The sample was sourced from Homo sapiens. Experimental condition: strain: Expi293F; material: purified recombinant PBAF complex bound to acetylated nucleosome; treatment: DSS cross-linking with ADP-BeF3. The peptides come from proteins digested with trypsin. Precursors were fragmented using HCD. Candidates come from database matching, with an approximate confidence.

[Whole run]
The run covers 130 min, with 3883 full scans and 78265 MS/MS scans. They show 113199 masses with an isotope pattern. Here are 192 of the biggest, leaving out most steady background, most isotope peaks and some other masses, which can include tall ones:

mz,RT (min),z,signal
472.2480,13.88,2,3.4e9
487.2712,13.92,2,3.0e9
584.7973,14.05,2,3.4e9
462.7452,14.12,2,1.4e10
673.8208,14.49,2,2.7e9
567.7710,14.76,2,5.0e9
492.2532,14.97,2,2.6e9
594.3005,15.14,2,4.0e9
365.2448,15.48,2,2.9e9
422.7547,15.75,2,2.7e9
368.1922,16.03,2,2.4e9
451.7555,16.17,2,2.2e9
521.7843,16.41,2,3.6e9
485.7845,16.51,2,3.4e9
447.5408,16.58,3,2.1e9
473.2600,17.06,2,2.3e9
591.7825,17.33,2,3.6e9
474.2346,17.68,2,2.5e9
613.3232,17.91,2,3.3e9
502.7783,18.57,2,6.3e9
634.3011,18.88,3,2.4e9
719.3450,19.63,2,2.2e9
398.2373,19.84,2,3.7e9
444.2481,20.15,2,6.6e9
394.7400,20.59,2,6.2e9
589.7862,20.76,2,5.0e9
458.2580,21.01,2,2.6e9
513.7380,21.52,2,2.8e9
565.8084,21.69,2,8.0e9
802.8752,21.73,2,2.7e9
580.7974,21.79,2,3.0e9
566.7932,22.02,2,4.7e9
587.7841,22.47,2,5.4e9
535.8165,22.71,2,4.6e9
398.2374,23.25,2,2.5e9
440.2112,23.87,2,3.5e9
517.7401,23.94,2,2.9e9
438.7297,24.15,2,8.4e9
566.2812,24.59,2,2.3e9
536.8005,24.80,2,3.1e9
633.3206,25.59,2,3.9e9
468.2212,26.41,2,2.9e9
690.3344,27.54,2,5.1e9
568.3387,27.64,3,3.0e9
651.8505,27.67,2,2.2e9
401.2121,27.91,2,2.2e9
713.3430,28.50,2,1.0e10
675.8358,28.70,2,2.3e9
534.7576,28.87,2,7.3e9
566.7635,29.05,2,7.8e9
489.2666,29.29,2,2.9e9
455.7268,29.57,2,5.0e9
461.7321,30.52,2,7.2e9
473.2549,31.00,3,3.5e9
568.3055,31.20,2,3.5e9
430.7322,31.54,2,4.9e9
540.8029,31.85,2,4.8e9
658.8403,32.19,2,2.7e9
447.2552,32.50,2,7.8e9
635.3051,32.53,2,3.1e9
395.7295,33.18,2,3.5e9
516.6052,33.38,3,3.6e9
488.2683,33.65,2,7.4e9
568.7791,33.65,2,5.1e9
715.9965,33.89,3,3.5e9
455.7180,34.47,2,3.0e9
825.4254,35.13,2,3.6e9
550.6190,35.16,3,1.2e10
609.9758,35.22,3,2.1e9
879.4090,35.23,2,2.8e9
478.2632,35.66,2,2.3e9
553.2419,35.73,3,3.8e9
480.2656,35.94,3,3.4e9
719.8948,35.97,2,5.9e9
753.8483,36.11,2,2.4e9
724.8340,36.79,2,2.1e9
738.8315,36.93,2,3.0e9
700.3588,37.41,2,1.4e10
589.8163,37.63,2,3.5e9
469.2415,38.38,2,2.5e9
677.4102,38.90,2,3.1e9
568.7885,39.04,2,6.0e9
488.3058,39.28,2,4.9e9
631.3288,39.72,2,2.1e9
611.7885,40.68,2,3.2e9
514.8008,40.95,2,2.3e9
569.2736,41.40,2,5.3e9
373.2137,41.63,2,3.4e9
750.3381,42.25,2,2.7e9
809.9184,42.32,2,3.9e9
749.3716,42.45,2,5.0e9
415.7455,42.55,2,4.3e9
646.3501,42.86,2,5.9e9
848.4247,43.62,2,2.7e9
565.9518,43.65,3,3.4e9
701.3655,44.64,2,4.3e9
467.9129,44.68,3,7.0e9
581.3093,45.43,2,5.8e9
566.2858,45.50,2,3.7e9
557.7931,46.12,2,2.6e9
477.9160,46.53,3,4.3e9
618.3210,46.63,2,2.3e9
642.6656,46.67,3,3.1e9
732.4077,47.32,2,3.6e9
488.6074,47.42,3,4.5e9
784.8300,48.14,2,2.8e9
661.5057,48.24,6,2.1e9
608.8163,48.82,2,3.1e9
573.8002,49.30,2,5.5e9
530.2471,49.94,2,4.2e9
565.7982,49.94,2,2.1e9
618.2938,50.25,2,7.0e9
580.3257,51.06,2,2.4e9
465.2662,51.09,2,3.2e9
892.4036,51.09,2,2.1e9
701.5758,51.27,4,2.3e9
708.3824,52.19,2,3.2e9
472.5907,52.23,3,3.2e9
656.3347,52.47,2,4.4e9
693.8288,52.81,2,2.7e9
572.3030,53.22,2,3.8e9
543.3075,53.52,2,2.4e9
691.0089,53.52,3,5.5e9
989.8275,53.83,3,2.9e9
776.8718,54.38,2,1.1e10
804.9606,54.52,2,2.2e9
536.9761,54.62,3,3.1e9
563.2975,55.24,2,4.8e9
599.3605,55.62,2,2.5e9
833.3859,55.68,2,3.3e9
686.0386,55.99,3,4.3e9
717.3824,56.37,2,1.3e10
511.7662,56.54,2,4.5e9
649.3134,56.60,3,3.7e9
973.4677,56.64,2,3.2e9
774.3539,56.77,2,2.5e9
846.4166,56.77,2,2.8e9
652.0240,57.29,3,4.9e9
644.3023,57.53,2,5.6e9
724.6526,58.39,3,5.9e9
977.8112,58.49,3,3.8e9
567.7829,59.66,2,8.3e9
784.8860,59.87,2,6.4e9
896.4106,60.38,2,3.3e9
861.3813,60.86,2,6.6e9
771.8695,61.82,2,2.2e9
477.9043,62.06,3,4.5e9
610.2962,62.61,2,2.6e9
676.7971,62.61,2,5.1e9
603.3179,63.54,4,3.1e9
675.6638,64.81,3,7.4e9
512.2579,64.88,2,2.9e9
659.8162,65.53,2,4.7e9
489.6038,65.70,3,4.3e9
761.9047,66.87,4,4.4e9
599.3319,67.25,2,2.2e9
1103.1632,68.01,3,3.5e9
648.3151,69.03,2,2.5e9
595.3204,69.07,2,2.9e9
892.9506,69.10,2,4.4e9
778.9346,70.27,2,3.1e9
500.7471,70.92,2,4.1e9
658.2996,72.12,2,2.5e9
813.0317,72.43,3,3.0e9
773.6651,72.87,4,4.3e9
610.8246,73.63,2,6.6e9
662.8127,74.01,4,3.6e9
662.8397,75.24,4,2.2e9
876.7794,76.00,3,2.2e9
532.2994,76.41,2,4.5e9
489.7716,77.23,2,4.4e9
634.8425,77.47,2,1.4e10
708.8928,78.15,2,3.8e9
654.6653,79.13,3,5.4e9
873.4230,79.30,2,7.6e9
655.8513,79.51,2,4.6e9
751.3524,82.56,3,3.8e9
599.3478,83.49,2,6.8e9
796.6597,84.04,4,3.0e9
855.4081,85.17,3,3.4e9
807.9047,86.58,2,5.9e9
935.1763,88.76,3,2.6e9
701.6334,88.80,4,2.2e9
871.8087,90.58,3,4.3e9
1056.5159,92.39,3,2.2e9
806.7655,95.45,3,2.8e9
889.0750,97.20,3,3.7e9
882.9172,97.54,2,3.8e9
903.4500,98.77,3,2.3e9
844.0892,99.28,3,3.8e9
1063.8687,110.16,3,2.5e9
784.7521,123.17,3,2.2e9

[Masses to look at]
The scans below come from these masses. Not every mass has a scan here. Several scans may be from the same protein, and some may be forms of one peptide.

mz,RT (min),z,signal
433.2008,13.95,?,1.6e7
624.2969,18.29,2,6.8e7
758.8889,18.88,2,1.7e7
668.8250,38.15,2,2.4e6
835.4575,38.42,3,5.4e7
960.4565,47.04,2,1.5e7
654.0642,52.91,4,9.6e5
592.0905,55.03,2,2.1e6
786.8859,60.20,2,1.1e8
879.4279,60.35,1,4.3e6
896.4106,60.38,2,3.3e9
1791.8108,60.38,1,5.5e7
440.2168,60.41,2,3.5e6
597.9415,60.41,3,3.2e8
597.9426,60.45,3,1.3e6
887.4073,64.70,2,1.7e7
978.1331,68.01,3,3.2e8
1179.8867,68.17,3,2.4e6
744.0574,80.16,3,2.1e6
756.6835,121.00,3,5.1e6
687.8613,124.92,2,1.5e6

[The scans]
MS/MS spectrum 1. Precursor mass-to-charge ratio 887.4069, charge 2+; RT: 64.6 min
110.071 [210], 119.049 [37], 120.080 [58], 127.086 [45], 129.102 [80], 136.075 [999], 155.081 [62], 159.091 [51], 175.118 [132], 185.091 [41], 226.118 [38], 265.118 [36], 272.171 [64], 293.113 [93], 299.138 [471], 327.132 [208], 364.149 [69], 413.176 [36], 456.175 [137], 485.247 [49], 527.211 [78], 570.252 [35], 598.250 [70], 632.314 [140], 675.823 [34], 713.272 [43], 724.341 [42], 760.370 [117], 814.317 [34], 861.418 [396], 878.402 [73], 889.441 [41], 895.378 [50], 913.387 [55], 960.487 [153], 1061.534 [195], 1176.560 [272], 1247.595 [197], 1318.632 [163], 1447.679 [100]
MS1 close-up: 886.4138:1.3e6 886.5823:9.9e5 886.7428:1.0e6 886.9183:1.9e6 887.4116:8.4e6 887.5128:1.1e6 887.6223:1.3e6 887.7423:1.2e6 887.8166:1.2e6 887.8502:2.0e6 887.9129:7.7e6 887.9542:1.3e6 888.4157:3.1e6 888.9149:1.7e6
Peaks accounted for:
- immonium Y, 136.075
- a2, 299.138
- y7, 861.418
- y10, 1176.560
- b2, 327.132
- y11, 1247.595
- y9, 1061.534
- y12, 1318.632
- y8, 960.487
- y5, 632.314
- b3, 456.175
- y1, 175.118
- y6, 760.370
- y13, 1447.679
- internal YE, 293.113
- b4, 527.211
- p-H2O 2+, 878.402
- b5, 598.250
- internal YEA, 364.149
- immonium F, 120.080
- b8, 913.387
- b8-H2O, 895.378
- y4, 485.247
- b6, 713.272
- y13 2+, 724.341
- internal YE-CO, 265.118
- a5, 570.252
- b7, 814.317
Top candidate: YYEAADTVTQFD[Dehydrated]NVR (0.85); alternatively something unlisted (0.15)
Source protein: SWI/SNF complex subunit SMARCC2 (SMARCC2, Q8TAQ2)

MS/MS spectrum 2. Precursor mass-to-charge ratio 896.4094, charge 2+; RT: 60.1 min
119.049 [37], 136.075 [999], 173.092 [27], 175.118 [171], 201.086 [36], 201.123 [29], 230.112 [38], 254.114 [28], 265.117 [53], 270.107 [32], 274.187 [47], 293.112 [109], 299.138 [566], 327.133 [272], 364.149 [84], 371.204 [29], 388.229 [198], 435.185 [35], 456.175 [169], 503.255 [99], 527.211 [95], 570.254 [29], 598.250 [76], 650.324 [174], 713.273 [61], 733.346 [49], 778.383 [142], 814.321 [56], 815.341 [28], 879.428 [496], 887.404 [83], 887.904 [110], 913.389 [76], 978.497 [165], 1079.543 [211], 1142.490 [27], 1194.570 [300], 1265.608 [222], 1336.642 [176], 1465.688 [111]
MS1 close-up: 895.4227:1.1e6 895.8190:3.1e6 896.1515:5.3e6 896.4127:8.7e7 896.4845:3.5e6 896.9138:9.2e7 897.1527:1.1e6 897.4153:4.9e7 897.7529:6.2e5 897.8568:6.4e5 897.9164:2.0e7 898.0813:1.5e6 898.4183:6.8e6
Compared with scan 1, this peptide measures about 18.01 Da heavier. Recurring here: that scan's b2, b3, b4, b5, b6, b7, b8 and y1. Shifted by that mass: that scan's y4 to 503.255, y5 to 650.324, y6 to 778.383, y7 to 879.428, y8 to 978.497.
Peaks accounted for:
- immonium Y, 136.075
- a2, 299.138
- y7, 879.428
- y10, 1194.570
- b2, 327.133
- y11, 1265.608
- y9, 1079.543
- y3, 388.229
- y12, 1336.642
- y5, 650.324
- y1, 175.118
- b3, 456.175
- y8, 978.497
- y6, 778.383
- y13, 1465.688
- p-NH3 2+, 887.904
- internal YE, 293.112
- y4, 503.255
- b4, 527.211
- internal YEA, 364.149
- p-H2O 2+, 887.404
- b5, 598.250
- b8, 913.389
- b6, 713.273
- b7, 814.321
- internal YE-CO, 265.117
- y13 2+, 733.346
- y2, 274.187
- internal TQ, 230.112
- internal EA, 201.086
- internal YEAA, 435.185
- a5, 570.254
- y3-NH3, 371.204
- internal TV, 201.123
- internal EA-CO, 173.092
- b10, 1142.490
Top candidate: YYEAADTVTQFDNVR (0.99)
Source protein: SWI/SNF complex subunit SMARCC2 (SMARCC2, Q8TAQ2)

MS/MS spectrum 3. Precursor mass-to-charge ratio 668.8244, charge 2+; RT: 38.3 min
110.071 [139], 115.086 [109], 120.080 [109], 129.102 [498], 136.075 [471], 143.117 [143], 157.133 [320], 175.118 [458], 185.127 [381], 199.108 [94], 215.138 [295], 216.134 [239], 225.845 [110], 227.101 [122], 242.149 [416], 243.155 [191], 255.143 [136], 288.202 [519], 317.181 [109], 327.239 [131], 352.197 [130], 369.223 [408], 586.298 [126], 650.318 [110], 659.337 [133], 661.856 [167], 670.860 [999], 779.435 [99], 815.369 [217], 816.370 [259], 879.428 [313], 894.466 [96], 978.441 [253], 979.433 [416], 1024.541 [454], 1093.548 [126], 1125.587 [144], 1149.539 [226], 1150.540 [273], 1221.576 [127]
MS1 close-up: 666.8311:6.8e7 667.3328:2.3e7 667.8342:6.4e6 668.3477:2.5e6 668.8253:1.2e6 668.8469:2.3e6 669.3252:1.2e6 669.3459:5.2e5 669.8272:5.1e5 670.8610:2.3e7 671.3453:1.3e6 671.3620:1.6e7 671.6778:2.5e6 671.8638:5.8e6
Peaks accounted for:
- y1, 175.118
- y7, 879.428
- y5, 650.318
- a2, 115.086
- immonium F, 120.080
Top candidate: AADTVTQFDNVR (0.50); alternatively something unlisted (0.50)
Source protein: SWI/SNF complex subunit SMARCC2 (SMARCC2, Q8TAQ2), if the peptide is right

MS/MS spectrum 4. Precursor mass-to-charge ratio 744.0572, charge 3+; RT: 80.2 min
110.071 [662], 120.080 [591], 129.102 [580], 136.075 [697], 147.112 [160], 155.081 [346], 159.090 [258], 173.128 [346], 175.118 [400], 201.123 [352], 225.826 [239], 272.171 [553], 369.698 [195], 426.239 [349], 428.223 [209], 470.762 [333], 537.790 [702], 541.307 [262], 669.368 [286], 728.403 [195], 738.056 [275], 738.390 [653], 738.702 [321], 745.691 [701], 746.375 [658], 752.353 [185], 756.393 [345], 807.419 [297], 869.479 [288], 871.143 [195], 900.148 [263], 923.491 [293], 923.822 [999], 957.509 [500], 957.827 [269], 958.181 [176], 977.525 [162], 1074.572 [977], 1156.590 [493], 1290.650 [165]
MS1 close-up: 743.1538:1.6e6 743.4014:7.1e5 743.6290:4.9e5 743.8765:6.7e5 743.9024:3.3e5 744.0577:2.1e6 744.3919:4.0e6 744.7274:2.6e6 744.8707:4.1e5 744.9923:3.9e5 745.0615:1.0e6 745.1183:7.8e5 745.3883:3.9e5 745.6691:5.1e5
Peaks accounted for:
- y9, 1074.572
- y9 2+, 537.790
- immonium Y, 136.075
- p-NH3 3+, 738.390
- y2, 272.171
- b11, 1156.590
- y1, 175.118
- internal SI, 201.123
- b8-H2O 2+, 426.239
- internal PG, 155.081
- internal SI-CO, 173.128
- b7, 756.393
- b9 2+, 470.762
- y6, 807.419
- b9-NH3, 923.491
- b8, 869.479
- b6, 669.368
- p-H2O 3+, 738.056
- b5, 541.307
- b4, 428.223
- a7, 728.403
- b7-H2O 2+, 369.698
- y11, 1290.650
- y8, 977.525
Top candidate: RAEALQSIATDPGLYQMLPR (0.99)
Source protein: Transcription initiation factor TFIID subunit 6 (TAF6, P49848)

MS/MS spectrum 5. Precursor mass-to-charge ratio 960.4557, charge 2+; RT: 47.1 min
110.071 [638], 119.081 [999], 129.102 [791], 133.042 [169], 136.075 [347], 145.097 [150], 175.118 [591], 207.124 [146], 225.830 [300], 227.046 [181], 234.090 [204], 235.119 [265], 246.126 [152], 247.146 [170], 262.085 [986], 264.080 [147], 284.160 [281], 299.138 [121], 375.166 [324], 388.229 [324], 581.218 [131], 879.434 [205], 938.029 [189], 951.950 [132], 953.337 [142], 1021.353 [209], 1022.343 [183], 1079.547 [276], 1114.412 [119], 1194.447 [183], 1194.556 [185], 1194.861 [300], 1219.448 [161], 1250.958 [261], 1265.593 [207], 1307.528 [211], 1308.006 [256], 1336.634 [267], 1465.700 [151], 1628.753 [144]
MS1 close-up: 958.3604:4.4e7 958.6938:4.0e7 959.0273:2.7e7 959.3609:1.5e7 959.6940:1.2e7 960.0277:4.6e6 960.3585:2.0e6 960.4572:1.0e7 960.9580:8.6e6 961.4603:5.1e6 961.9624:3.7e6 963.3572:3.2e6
Relative to scan 2, this peptide measures about 128.09 Da heavier. Shared peaks include that scan's y1, y3, y7, y9, y10, y11, y12 and y13.
Peaks accounted for:
- y1, 175.118
- immonium Y, 136.075
- y3, 388.229
- y9, 1079.547
- y12, 1336.634
- y11, 1265.593
- y7, 879.434
- y10, 1194.556
- y13, 1465.700
- y14, 1628.753
- p-NH3 2+, 951.950
Top candidate: KYYEAADTVTQFDNVR (0.99)
Source protein: SWI/SNF complex subunit SMARCC2 (SMARCC2, Q8TAQ2)

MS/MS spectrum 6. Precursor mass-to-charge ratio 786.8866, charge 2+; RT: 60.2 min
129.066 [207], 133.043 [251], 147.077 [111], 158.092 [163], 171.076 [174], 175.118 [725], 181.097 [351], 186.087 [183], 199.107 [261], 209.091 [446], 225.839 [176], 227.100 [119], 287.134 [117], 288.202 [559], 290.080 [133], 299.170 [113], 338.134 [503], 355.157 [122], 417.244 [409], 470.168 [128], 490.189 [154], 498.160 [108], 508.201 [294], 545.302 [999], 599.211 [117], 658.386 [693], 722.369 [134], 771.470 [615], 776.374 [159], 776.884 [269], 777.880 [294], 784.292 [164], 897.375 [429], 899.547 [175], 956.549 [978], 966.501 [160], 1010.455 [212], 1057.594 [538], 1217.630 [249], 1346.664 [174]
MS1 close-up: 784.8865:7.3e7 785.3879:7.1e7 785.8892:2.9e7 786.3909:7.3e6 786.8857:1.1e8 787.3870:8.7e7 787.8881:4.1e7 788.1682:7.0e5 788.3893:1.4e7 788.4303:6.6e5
Peaks accounted for:
- y4, 545.302
- y8, 956.549
- y1, 175.118
- y5, 658.386
- y6, 771.470
- y2, 288.202
- y9, 1057.594
- b3-H2O, 338.134
- b2-H2O, 209.091
- b8-H2O, 897.375
- y3, 417.244
- p-H2O 2+, 777.880
- a2, 199.107
- immonium C(cam), 133.043
- y10, 1217.630
- b9-H2O, 1010.455
- internal GQ, 186.087
- y11, 1346.664
- b7-H2O, 784.292
- y1-NH3, 158.092
- y12 2+, 722.369
- internal EC[Carbamidomethyl], 290.080
- b2, 227.100
- internal TGQ, 287.134
- b5-H2O, 599.211
- internal GQL, 299.170
- b4-H2O, 498.160
Top candidate: EPEC[Carbamidomethyl]TGQLIQELR (0.99)
Source protein: INO80 complex subunit D (INO80D, Q53TQ3)

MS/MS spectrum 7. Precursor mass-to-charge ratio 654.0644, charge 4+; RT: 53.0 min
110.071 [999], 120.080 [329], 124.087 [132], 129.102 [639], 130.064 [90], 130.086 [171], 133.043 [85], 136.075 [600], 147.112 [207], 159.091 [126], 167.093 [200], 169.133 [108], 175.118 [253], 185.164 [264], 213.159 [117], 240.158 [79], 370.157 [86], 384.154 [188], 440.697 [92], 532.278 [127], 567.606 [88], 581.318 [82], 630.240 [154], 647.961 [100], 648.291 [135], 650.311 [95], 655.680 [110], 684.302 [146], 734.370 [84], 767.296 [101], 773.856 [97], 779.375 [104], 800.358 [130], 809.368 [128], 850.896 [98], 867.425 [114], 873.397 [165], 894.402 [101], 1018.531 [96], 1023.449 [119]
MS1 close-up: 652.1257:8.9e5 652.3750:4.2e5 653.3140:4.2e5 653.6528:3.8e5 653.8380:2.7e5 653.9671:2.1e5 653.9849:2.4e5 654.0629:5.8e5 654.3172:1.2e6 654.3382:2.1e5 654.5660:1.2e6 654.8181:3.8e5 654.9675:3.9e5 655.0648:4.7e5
Peaks accounted for:
- immonium H, 110.071
- y1-H2O, 129.102
- immonium F, 120.080
- y1, 147.112
- a1, 167.093
- b5 2+, 384.154
- y1-NH3, 130.086
- b4, 630.240
- y7, 800.358
- y15 2+, 867.425
- b5, 767.296
- b13 2+, 850.896
- b6 2+, 440.697
- b13 3+, 567.606
- immonium C(cam), 133.043
Top candidate: [Carbamidomethyl]-HC[Carbamidomethyl]FQHILLNHSQQLFSSC[Carbamidomethyl]TAK (0.30); alternatively H[Carbamidomethyl]C[Carbamidomethyl]FQHILLNHSQQLFSSC[Carbamidomethyl]TAK (0.05); alternatively something unlisted (0.65)
The peaks do not settle the modification site.
Source protein: INO80 complex subunit D (INO80D, Q53TQ3), if the peptide is right

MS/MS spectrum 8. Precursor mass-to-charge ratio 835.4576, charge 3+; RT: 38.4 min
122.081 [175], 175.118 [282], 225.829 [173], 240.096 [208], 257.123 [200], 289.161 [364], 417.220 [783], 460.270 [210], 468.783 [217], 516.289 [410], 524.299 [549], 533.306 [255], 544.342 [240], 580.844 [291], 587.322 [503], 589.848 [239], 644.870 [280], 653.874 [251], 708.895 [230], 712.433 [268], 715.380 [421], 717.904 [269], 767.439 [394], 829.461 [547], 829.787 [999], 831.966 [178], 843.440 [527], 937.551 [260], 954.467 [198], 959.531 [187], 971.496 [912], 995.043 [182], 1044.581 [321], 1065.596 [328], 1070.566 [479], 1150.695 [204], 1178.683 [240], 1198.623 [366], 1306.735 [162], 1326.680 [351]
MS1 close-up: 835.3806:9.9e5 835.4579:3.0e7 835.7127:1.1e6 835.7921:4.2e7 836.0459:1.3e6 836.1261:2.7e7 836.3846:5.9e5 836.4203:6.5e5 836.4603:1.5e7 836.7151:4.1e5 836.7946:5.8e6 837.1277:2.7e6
Peaks accounted for:
- p-NH3 3+, 829.787
- p-H2O 3+, 829.461
- b13 2+, 767.439
- y1, 175.118
- b11-H2O 2+, 644.870
- b12 2+, 717.904
- y17 2+, 937.551
- b11 2+, 653.874
- b12-H2O 2+, 708.895
- b11, 1306.735
Top candidate: KEYN[Ammonia-loss]IGVLRHLQVIFGHLAASR (0.30); alternatively something unlisted (0.70)
Source protein: Ubiquitin carboxyl-terminal hydrolase 9X (USP9X, Q93008), if the peptide is right

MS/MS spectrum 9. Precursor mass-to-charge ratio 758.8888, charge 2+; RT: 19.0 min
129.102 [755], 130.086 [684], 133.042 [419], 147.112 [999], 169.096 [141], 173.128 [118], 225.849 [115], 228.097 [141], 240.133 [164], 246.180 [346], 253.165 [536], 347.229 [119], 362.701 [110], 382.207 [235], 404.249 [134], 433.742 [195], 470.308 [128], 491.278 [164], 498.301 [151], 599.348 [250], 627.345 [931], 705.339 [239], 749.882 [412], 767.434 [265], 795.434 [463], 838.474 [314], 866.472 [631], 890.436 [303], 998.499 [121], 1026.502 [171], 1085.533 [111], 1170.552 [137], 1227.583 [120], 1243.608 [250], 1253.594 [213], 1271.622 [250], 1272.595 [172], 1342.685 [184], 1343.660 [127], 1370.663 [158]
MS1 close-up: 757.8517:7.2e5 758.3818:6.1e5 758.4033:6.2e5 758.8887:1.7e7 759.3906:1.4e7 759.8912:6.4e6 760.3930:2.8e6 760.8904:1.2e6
Peaks accounted for:
- y1, 147.112
- b5, 627.345
- y1-H2O, 129.102
- y1-NH3, 130.086
- b8, 866.472
- b2-NH3, 253.165
- b7, 795.434
- immonium C(cam), 133.042
- p-H2O 2+, 749.882
- y2, 246.180
- a8, 838.474
- y9, 890.436
- a7, 767.434
- a5, 599.348
- b3-NH3, 382.207
- b12-H2O, 1253.594
- b8 2+, 433.742
- b9, 1026.502
- internal PAA, 240.133
- y5, 491.278
- b13, 1370.663
- b4, 498.301
- internal PA, 169.096
- b11, 1170.552
- y4, 404.249
- a4, 470.308
- a9, 998.499
- y3, 347.229
Top candidate: LREVEPAAC[Carbamidomethyl]SGTVK (0.99)
Source protein: INO80 complex subunit D (INO80D, Q53TQ3)

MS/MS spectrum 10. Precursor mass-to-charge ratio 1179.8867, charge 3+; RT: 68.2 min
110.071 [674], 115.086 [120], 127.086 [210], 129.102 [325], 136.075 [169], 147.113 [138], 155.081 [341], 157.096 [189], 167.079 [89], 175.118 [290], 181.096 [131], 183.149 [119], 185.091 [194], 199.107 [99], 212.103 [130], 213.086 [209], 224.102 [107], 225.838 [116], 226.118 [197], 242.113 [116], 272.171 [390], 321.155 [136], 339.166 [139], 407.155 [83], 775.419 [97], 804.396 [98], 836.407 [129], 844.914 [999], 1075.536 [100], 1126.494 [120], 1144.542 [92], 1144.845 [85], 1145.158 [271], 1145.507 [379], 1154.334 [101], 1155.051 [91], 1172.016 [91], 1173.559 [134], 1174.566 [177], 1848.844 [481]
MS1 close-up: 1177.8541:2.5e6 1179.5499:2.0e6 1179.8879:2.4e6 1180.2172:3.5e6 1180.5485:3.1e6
Peaks accounted for: no assignments
Top candidate: unidentified

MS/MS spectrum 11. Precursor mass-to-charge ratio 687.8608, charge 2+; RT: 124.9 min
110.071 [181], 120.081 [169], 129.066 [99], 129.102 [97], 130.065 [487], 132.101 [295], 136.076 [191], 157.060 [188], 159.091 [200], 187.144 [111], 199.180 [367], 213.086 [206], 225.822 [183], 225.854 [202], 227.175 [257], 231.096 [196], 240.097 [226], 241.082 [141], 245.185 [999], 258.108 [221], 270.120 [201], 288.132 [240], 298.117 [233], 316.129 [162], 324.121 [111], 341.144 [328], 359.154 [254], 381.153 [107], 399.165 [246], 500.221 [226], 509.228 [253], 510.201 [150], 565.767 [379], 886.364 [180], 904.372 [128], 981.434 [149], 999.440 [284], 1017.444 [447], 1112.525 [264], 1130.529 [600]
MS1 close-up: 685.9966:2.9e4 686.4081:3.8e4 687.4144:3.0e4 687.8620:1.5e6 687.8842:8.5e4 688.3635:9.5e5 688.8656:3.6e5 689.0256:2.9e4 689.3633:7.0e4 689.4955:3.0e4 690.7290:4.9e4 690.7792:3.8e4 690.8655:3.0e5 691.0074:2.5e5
Peaks accounted for:
- y2, 245.185
- b10, 1130.529
- b9, 1017.444
- y1, 132.101
- b9-H2O, 999.440
- b10-H2O, 1112.525
- y2-H2O, 227.175
Top candidate: VQDLSDMVEILI (0.65); alternatively something unlisted (0.35)
Source protein: Angiomotin-like protein 2 (AMOTL2, Q9Y2J4), if the peptide is right

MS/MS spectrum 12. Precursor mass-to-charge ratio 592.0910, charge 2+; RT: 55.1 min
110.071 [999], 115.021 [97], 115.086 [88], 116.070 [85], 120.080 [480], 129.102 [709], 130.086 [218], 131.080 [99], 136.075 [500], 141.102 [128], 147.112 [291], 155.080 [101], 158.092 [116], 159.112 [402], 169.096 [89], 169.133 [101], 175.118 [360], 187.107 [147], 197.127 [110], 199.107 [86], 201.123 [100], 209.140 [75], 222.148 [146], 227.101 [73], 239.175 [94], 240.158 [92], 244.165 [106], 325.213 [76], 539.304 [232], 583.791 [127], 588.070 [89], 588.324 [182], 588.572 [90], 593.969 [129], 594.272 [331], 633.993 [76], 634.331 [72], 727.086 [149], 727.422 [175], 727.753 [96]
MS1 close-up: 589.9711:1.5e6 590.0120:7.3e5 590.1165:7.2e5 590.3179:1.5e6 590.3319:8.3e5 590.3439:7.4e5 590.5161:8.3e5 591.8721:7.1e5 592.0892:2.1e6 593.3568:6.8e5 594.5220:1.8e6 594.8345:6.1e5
Peaks accounted for: no assignments
Top candidate: none found

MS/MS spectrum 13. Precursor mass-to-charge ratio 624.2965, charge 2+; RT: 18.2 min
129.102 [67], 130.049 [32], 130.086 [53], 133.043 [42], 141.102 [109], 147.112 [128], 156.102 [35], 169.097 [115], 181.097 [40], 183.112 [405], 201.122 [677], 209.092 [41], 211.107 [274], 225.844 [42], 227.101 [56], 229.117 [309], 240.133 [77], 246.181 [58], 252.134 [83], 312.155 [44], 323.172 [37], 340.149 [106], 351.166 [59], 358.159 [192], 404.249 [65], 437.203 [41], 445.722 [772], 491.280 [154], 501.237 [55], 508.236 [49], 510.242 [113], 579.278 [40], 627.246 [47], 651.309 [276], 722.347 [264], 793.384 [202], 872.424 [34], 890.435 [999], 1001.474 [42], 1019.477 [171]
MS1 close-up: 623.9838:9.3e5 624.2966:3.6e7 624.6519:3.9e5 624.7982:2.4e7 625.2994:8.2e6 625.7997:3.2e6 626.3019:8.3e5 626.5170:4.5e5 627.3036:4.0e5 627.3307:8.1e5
Compared with scan 9, this peptide measures about 269.18 Da lighter. The peaks in common include scan 9's y1, y2, y4, y5 and y9. Moved by the same mass: scan 9's b4 to 229.117 (b2 here), b5 to 358.159 (b3 here).
Peaks accounted for:
- y9, 890.435
- y9 2+, 445.722
- a2, 201.122
- b2, 229.117
- y6, 651.309
- b2-H2O, 211.107
- y7, 722.347
- y8, 793.384
- b3, 358.159
- y10, 1019.477
- y5, 491.280
- y1, 147.112
- internal PA, 169.097
- y10 2+, 510.242
- internal PA-CO, 141.102
- b3-H2O, 340.149
- internal PAA, 240.133
- y1-H2O, 129.102
- y4, 404.249
- y2, 246.181
- internal EP, 227.101
- y10-H2O 2+, 501.237
- y1-NH3, 130.086
- b5-H2O, 508.236
- y10-H2O, 1001.474
- immonium C(cam), 133.043
- b4-H2O, 437.203
- internal EP-H2O, 209.092
- b6-H2O, 579.278
- y9-H2O, 872.424
Top candidate: EVEPAAC[Carbamidomethyl]SGTVK (0.99)
Source protein: INO80 complex subunit D (INO80D, Q53TQ3)

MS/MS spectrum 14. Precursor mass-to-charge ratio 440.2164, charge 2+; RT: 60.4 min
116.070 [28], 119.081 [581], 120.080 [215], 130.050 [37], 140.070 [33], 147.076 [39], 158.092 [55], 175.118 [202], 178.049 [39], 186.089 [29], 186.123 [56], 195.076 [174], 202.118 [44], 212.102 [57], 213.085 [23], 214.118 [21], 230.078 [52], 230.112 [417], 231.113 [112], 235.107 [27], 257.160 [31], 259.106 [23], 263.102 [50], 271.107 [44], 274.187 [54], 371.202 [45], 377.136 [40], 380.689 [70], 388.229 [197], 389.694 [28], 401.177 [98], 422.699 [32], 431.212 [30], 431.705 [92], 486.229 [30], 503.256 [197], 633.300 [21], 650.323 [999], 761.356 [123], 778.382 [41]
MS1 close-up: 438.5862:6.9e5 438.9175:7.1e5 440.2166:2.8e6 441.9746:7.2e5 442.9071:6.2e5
Relative to scan 2, this peptide measures about 912.39 Da lighter. The two peak together, so the shorter may have broken off the longer in the ion source. Recurring here: that scan's y1, y2, y3, y4, y5 and y6.
Peaks accounted for:
- y5, 650.323
- b2, 230.112
- immonium F, 120.080
- y1, 175.118
- y4, 503.256
- y3, 388.229
- y6-NH3, 761.356
- b2 iso1, 231.113
- p-NH3 2+, 431.705
- y6-H2O 2+, 380.689
- b2-H2O, 212.102
- internal NV-CO, 186.123
- y1-NH3, 158.092
- y2, 274.187
- internal DN, 230.078
- internal FD, 263.102
- y3-NH3, 371.202
- a2, 202.118
- y6, 778.382
- y2-NH3, 257.160
- p-H2O 2+, 431.212
- y4-NH3, 486.229
- y6 2+, 389.694
- internal FD-CO, 235.107
- b2-NH3, 213.085
- internal NV, 214.118
- y5-NH3, 633.300
Top candidate: TQFDNVR (0.99)
Source protein: SWI/SNF complex subunit SMARCC2 (SMARCC2, Q8TAQ2)

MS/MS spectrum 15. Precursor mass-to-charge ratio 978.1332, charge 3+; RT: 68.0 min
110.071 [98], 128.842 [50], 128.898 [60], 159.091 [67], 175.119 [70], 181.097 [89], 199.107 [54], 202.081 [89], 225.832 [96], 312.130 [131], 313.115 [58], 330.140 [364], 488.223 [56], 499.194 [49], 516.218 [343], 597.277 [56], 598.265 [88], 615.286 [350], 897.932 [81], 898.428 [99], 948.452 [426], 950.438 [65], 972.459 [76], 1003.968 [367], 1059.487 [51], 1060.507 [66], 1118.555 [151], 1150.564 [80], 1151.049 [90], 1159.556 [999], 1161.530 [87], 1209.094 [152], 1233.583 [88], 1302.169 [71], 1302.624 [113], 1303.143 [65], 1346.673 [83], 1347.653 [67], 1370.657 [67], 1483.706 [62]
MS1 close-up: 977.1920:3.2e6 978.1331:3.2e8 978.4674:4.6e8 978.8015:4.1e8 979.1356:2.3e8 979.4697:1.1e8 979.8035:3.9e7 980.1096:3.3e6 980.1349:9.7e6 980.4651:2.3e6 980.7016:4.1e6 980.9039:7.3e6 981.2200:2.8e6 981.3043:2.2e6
Peaks accounted for: no assignments
Top candidate: unknown

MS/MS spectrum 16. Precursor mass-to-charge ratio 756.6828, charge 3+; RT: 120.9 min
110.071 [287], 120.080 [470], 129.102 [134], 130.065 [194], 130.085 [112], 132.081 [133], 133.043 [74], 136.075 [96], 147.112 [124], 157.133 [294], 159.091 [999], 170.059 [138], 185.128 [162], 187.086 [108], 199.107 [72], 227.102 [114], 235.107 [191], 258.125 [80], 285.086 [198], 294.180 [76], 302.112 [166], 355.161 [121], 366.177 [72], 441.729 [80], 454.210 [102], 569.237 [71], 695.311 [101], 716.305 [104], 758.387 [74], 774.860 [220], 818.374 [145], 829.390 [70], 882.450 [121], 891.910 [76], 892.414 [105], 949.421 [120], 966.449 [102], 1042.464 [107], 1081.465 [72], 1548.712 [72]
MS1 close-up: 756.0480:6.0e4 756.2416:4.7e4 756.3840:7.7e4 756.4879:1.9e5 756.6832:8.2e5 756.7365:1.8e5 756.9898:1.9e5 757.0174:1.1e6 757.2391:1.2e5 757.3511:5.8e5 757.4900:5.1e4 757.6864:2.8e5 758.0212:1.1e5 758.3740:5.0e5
Peaks accounted for:
- immonium W, 159.091
- immonium F, 120.080
- a2, 157.133
- immonium H, 110.071
- y12 2+, 774.860
- internal FS, 235.107
- internal WD, 302.112
- b2, 185.128
- y13 2+, 818.374
- y1-H2O, 129.102
- y1, 147.112
- internal PEQ, 355.161
- y15 2+, 949.421
- internal PE, 227.102
- y1-NH3, 130.085
- y16 2+, 1042.464
- y14 2+ iso1, 892.414
- y5, 716.305
- y7, 966.449
- y3, 454.210
- y16 3+, 695.311
- internal AW, 258.125
- y2, 294.180
- y14 2+, 891.910
- immonium C(cam), 133.043
- y8, 1081.465
- internal PE-CO, 199.107
- internal LDH, 366.177
- y12, 1548.712
- y4, 569.237
- y6, 829.390
Top candidate: LAWDFSPEQLDHLFDC[Carbamidomethyl]FK (0.99)
Source protein: Ubiquitin carboxyl-terminal hydrolase 9X (USP9X, Q93008)

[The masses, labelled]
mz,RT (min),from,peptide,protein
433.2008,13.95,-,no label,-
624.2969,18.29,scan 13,EVEPAAC[Carbamidomethyl]SGTVK,INO80D
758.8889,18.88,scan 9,LREVEPAAC[Carbamidomethyl]SGTVK,INO80D
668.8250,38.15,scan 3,AADTVTQFDNVR (only a guess),"SMARCC2, if the peptide is right"
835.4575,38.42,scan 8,KEYN[Ammonia-loss]IGVLRHLQVIFGHLAASR (only a guess),"USP9X, if the peptide is right"
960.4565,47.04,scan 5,KYYEAADTVTQFDNVR,SMARCC2
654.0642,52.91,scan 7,[Carbamidomethyl]-HC[Carbamidomethyl]FQHILLNHSQQLFSSC[Carbamidomethyl]TAK (only a guess),"INO80D, if the peptide is right"
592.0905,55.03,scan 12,no label,-
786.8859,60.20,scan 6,EPEC[Carbamidomethyl]TGQLIQELR,INO80D
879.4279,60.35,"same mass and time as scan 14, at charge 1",TQFDNVR,SMARCC2
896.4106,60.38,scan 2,YYEAADTVTQFDNVR,SMARCC2
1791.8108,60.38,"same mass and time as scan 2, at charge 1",YYEAADTVTQFDNVR,SMARCC2
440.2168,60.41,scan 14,TQFDNVR,SMARCC2
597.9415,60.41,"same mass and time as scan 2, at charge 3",YYEAADTVTQFDNVR,SMARCC2
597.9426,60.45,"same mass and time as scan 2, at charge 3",YYEAADTVTQFDNVR,SMARCC2
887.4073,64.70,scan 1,YYEAADTVTQFD[Dehydrated]NVR,SMARCC2
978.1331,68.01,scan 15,no label,-
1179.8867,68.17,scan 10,no label,-
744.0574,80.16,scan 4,RAEALQSIATDPGLYQMLPR,TAF6
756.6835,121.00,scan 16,LAWDFSPEQLDHLFDC[Carbamidomethyl]FK,USP9X
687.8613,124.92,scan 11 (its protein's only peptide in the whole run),VQDLSDMVEILI (uncertain),"AMOTL2, if the peptide is right (rests on one peptide)"

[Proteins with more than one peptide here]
- Scans 1, 2, 5 and 14: 3 peptides of SWI/SNF complex subunit SMARCC2 (SMARCC2, Q8TAQ2). These scans cover residues 13-28 of its 1214 residues. Scan 3 may belong here too.
- Scans 6, 9 and 13: 3 peptides of INO80 complex subunit D (INO80D, Q53TQ3). These scans cover residues 413-425 and 439-452 of its 1027 residues. Scan 7 may belong here too.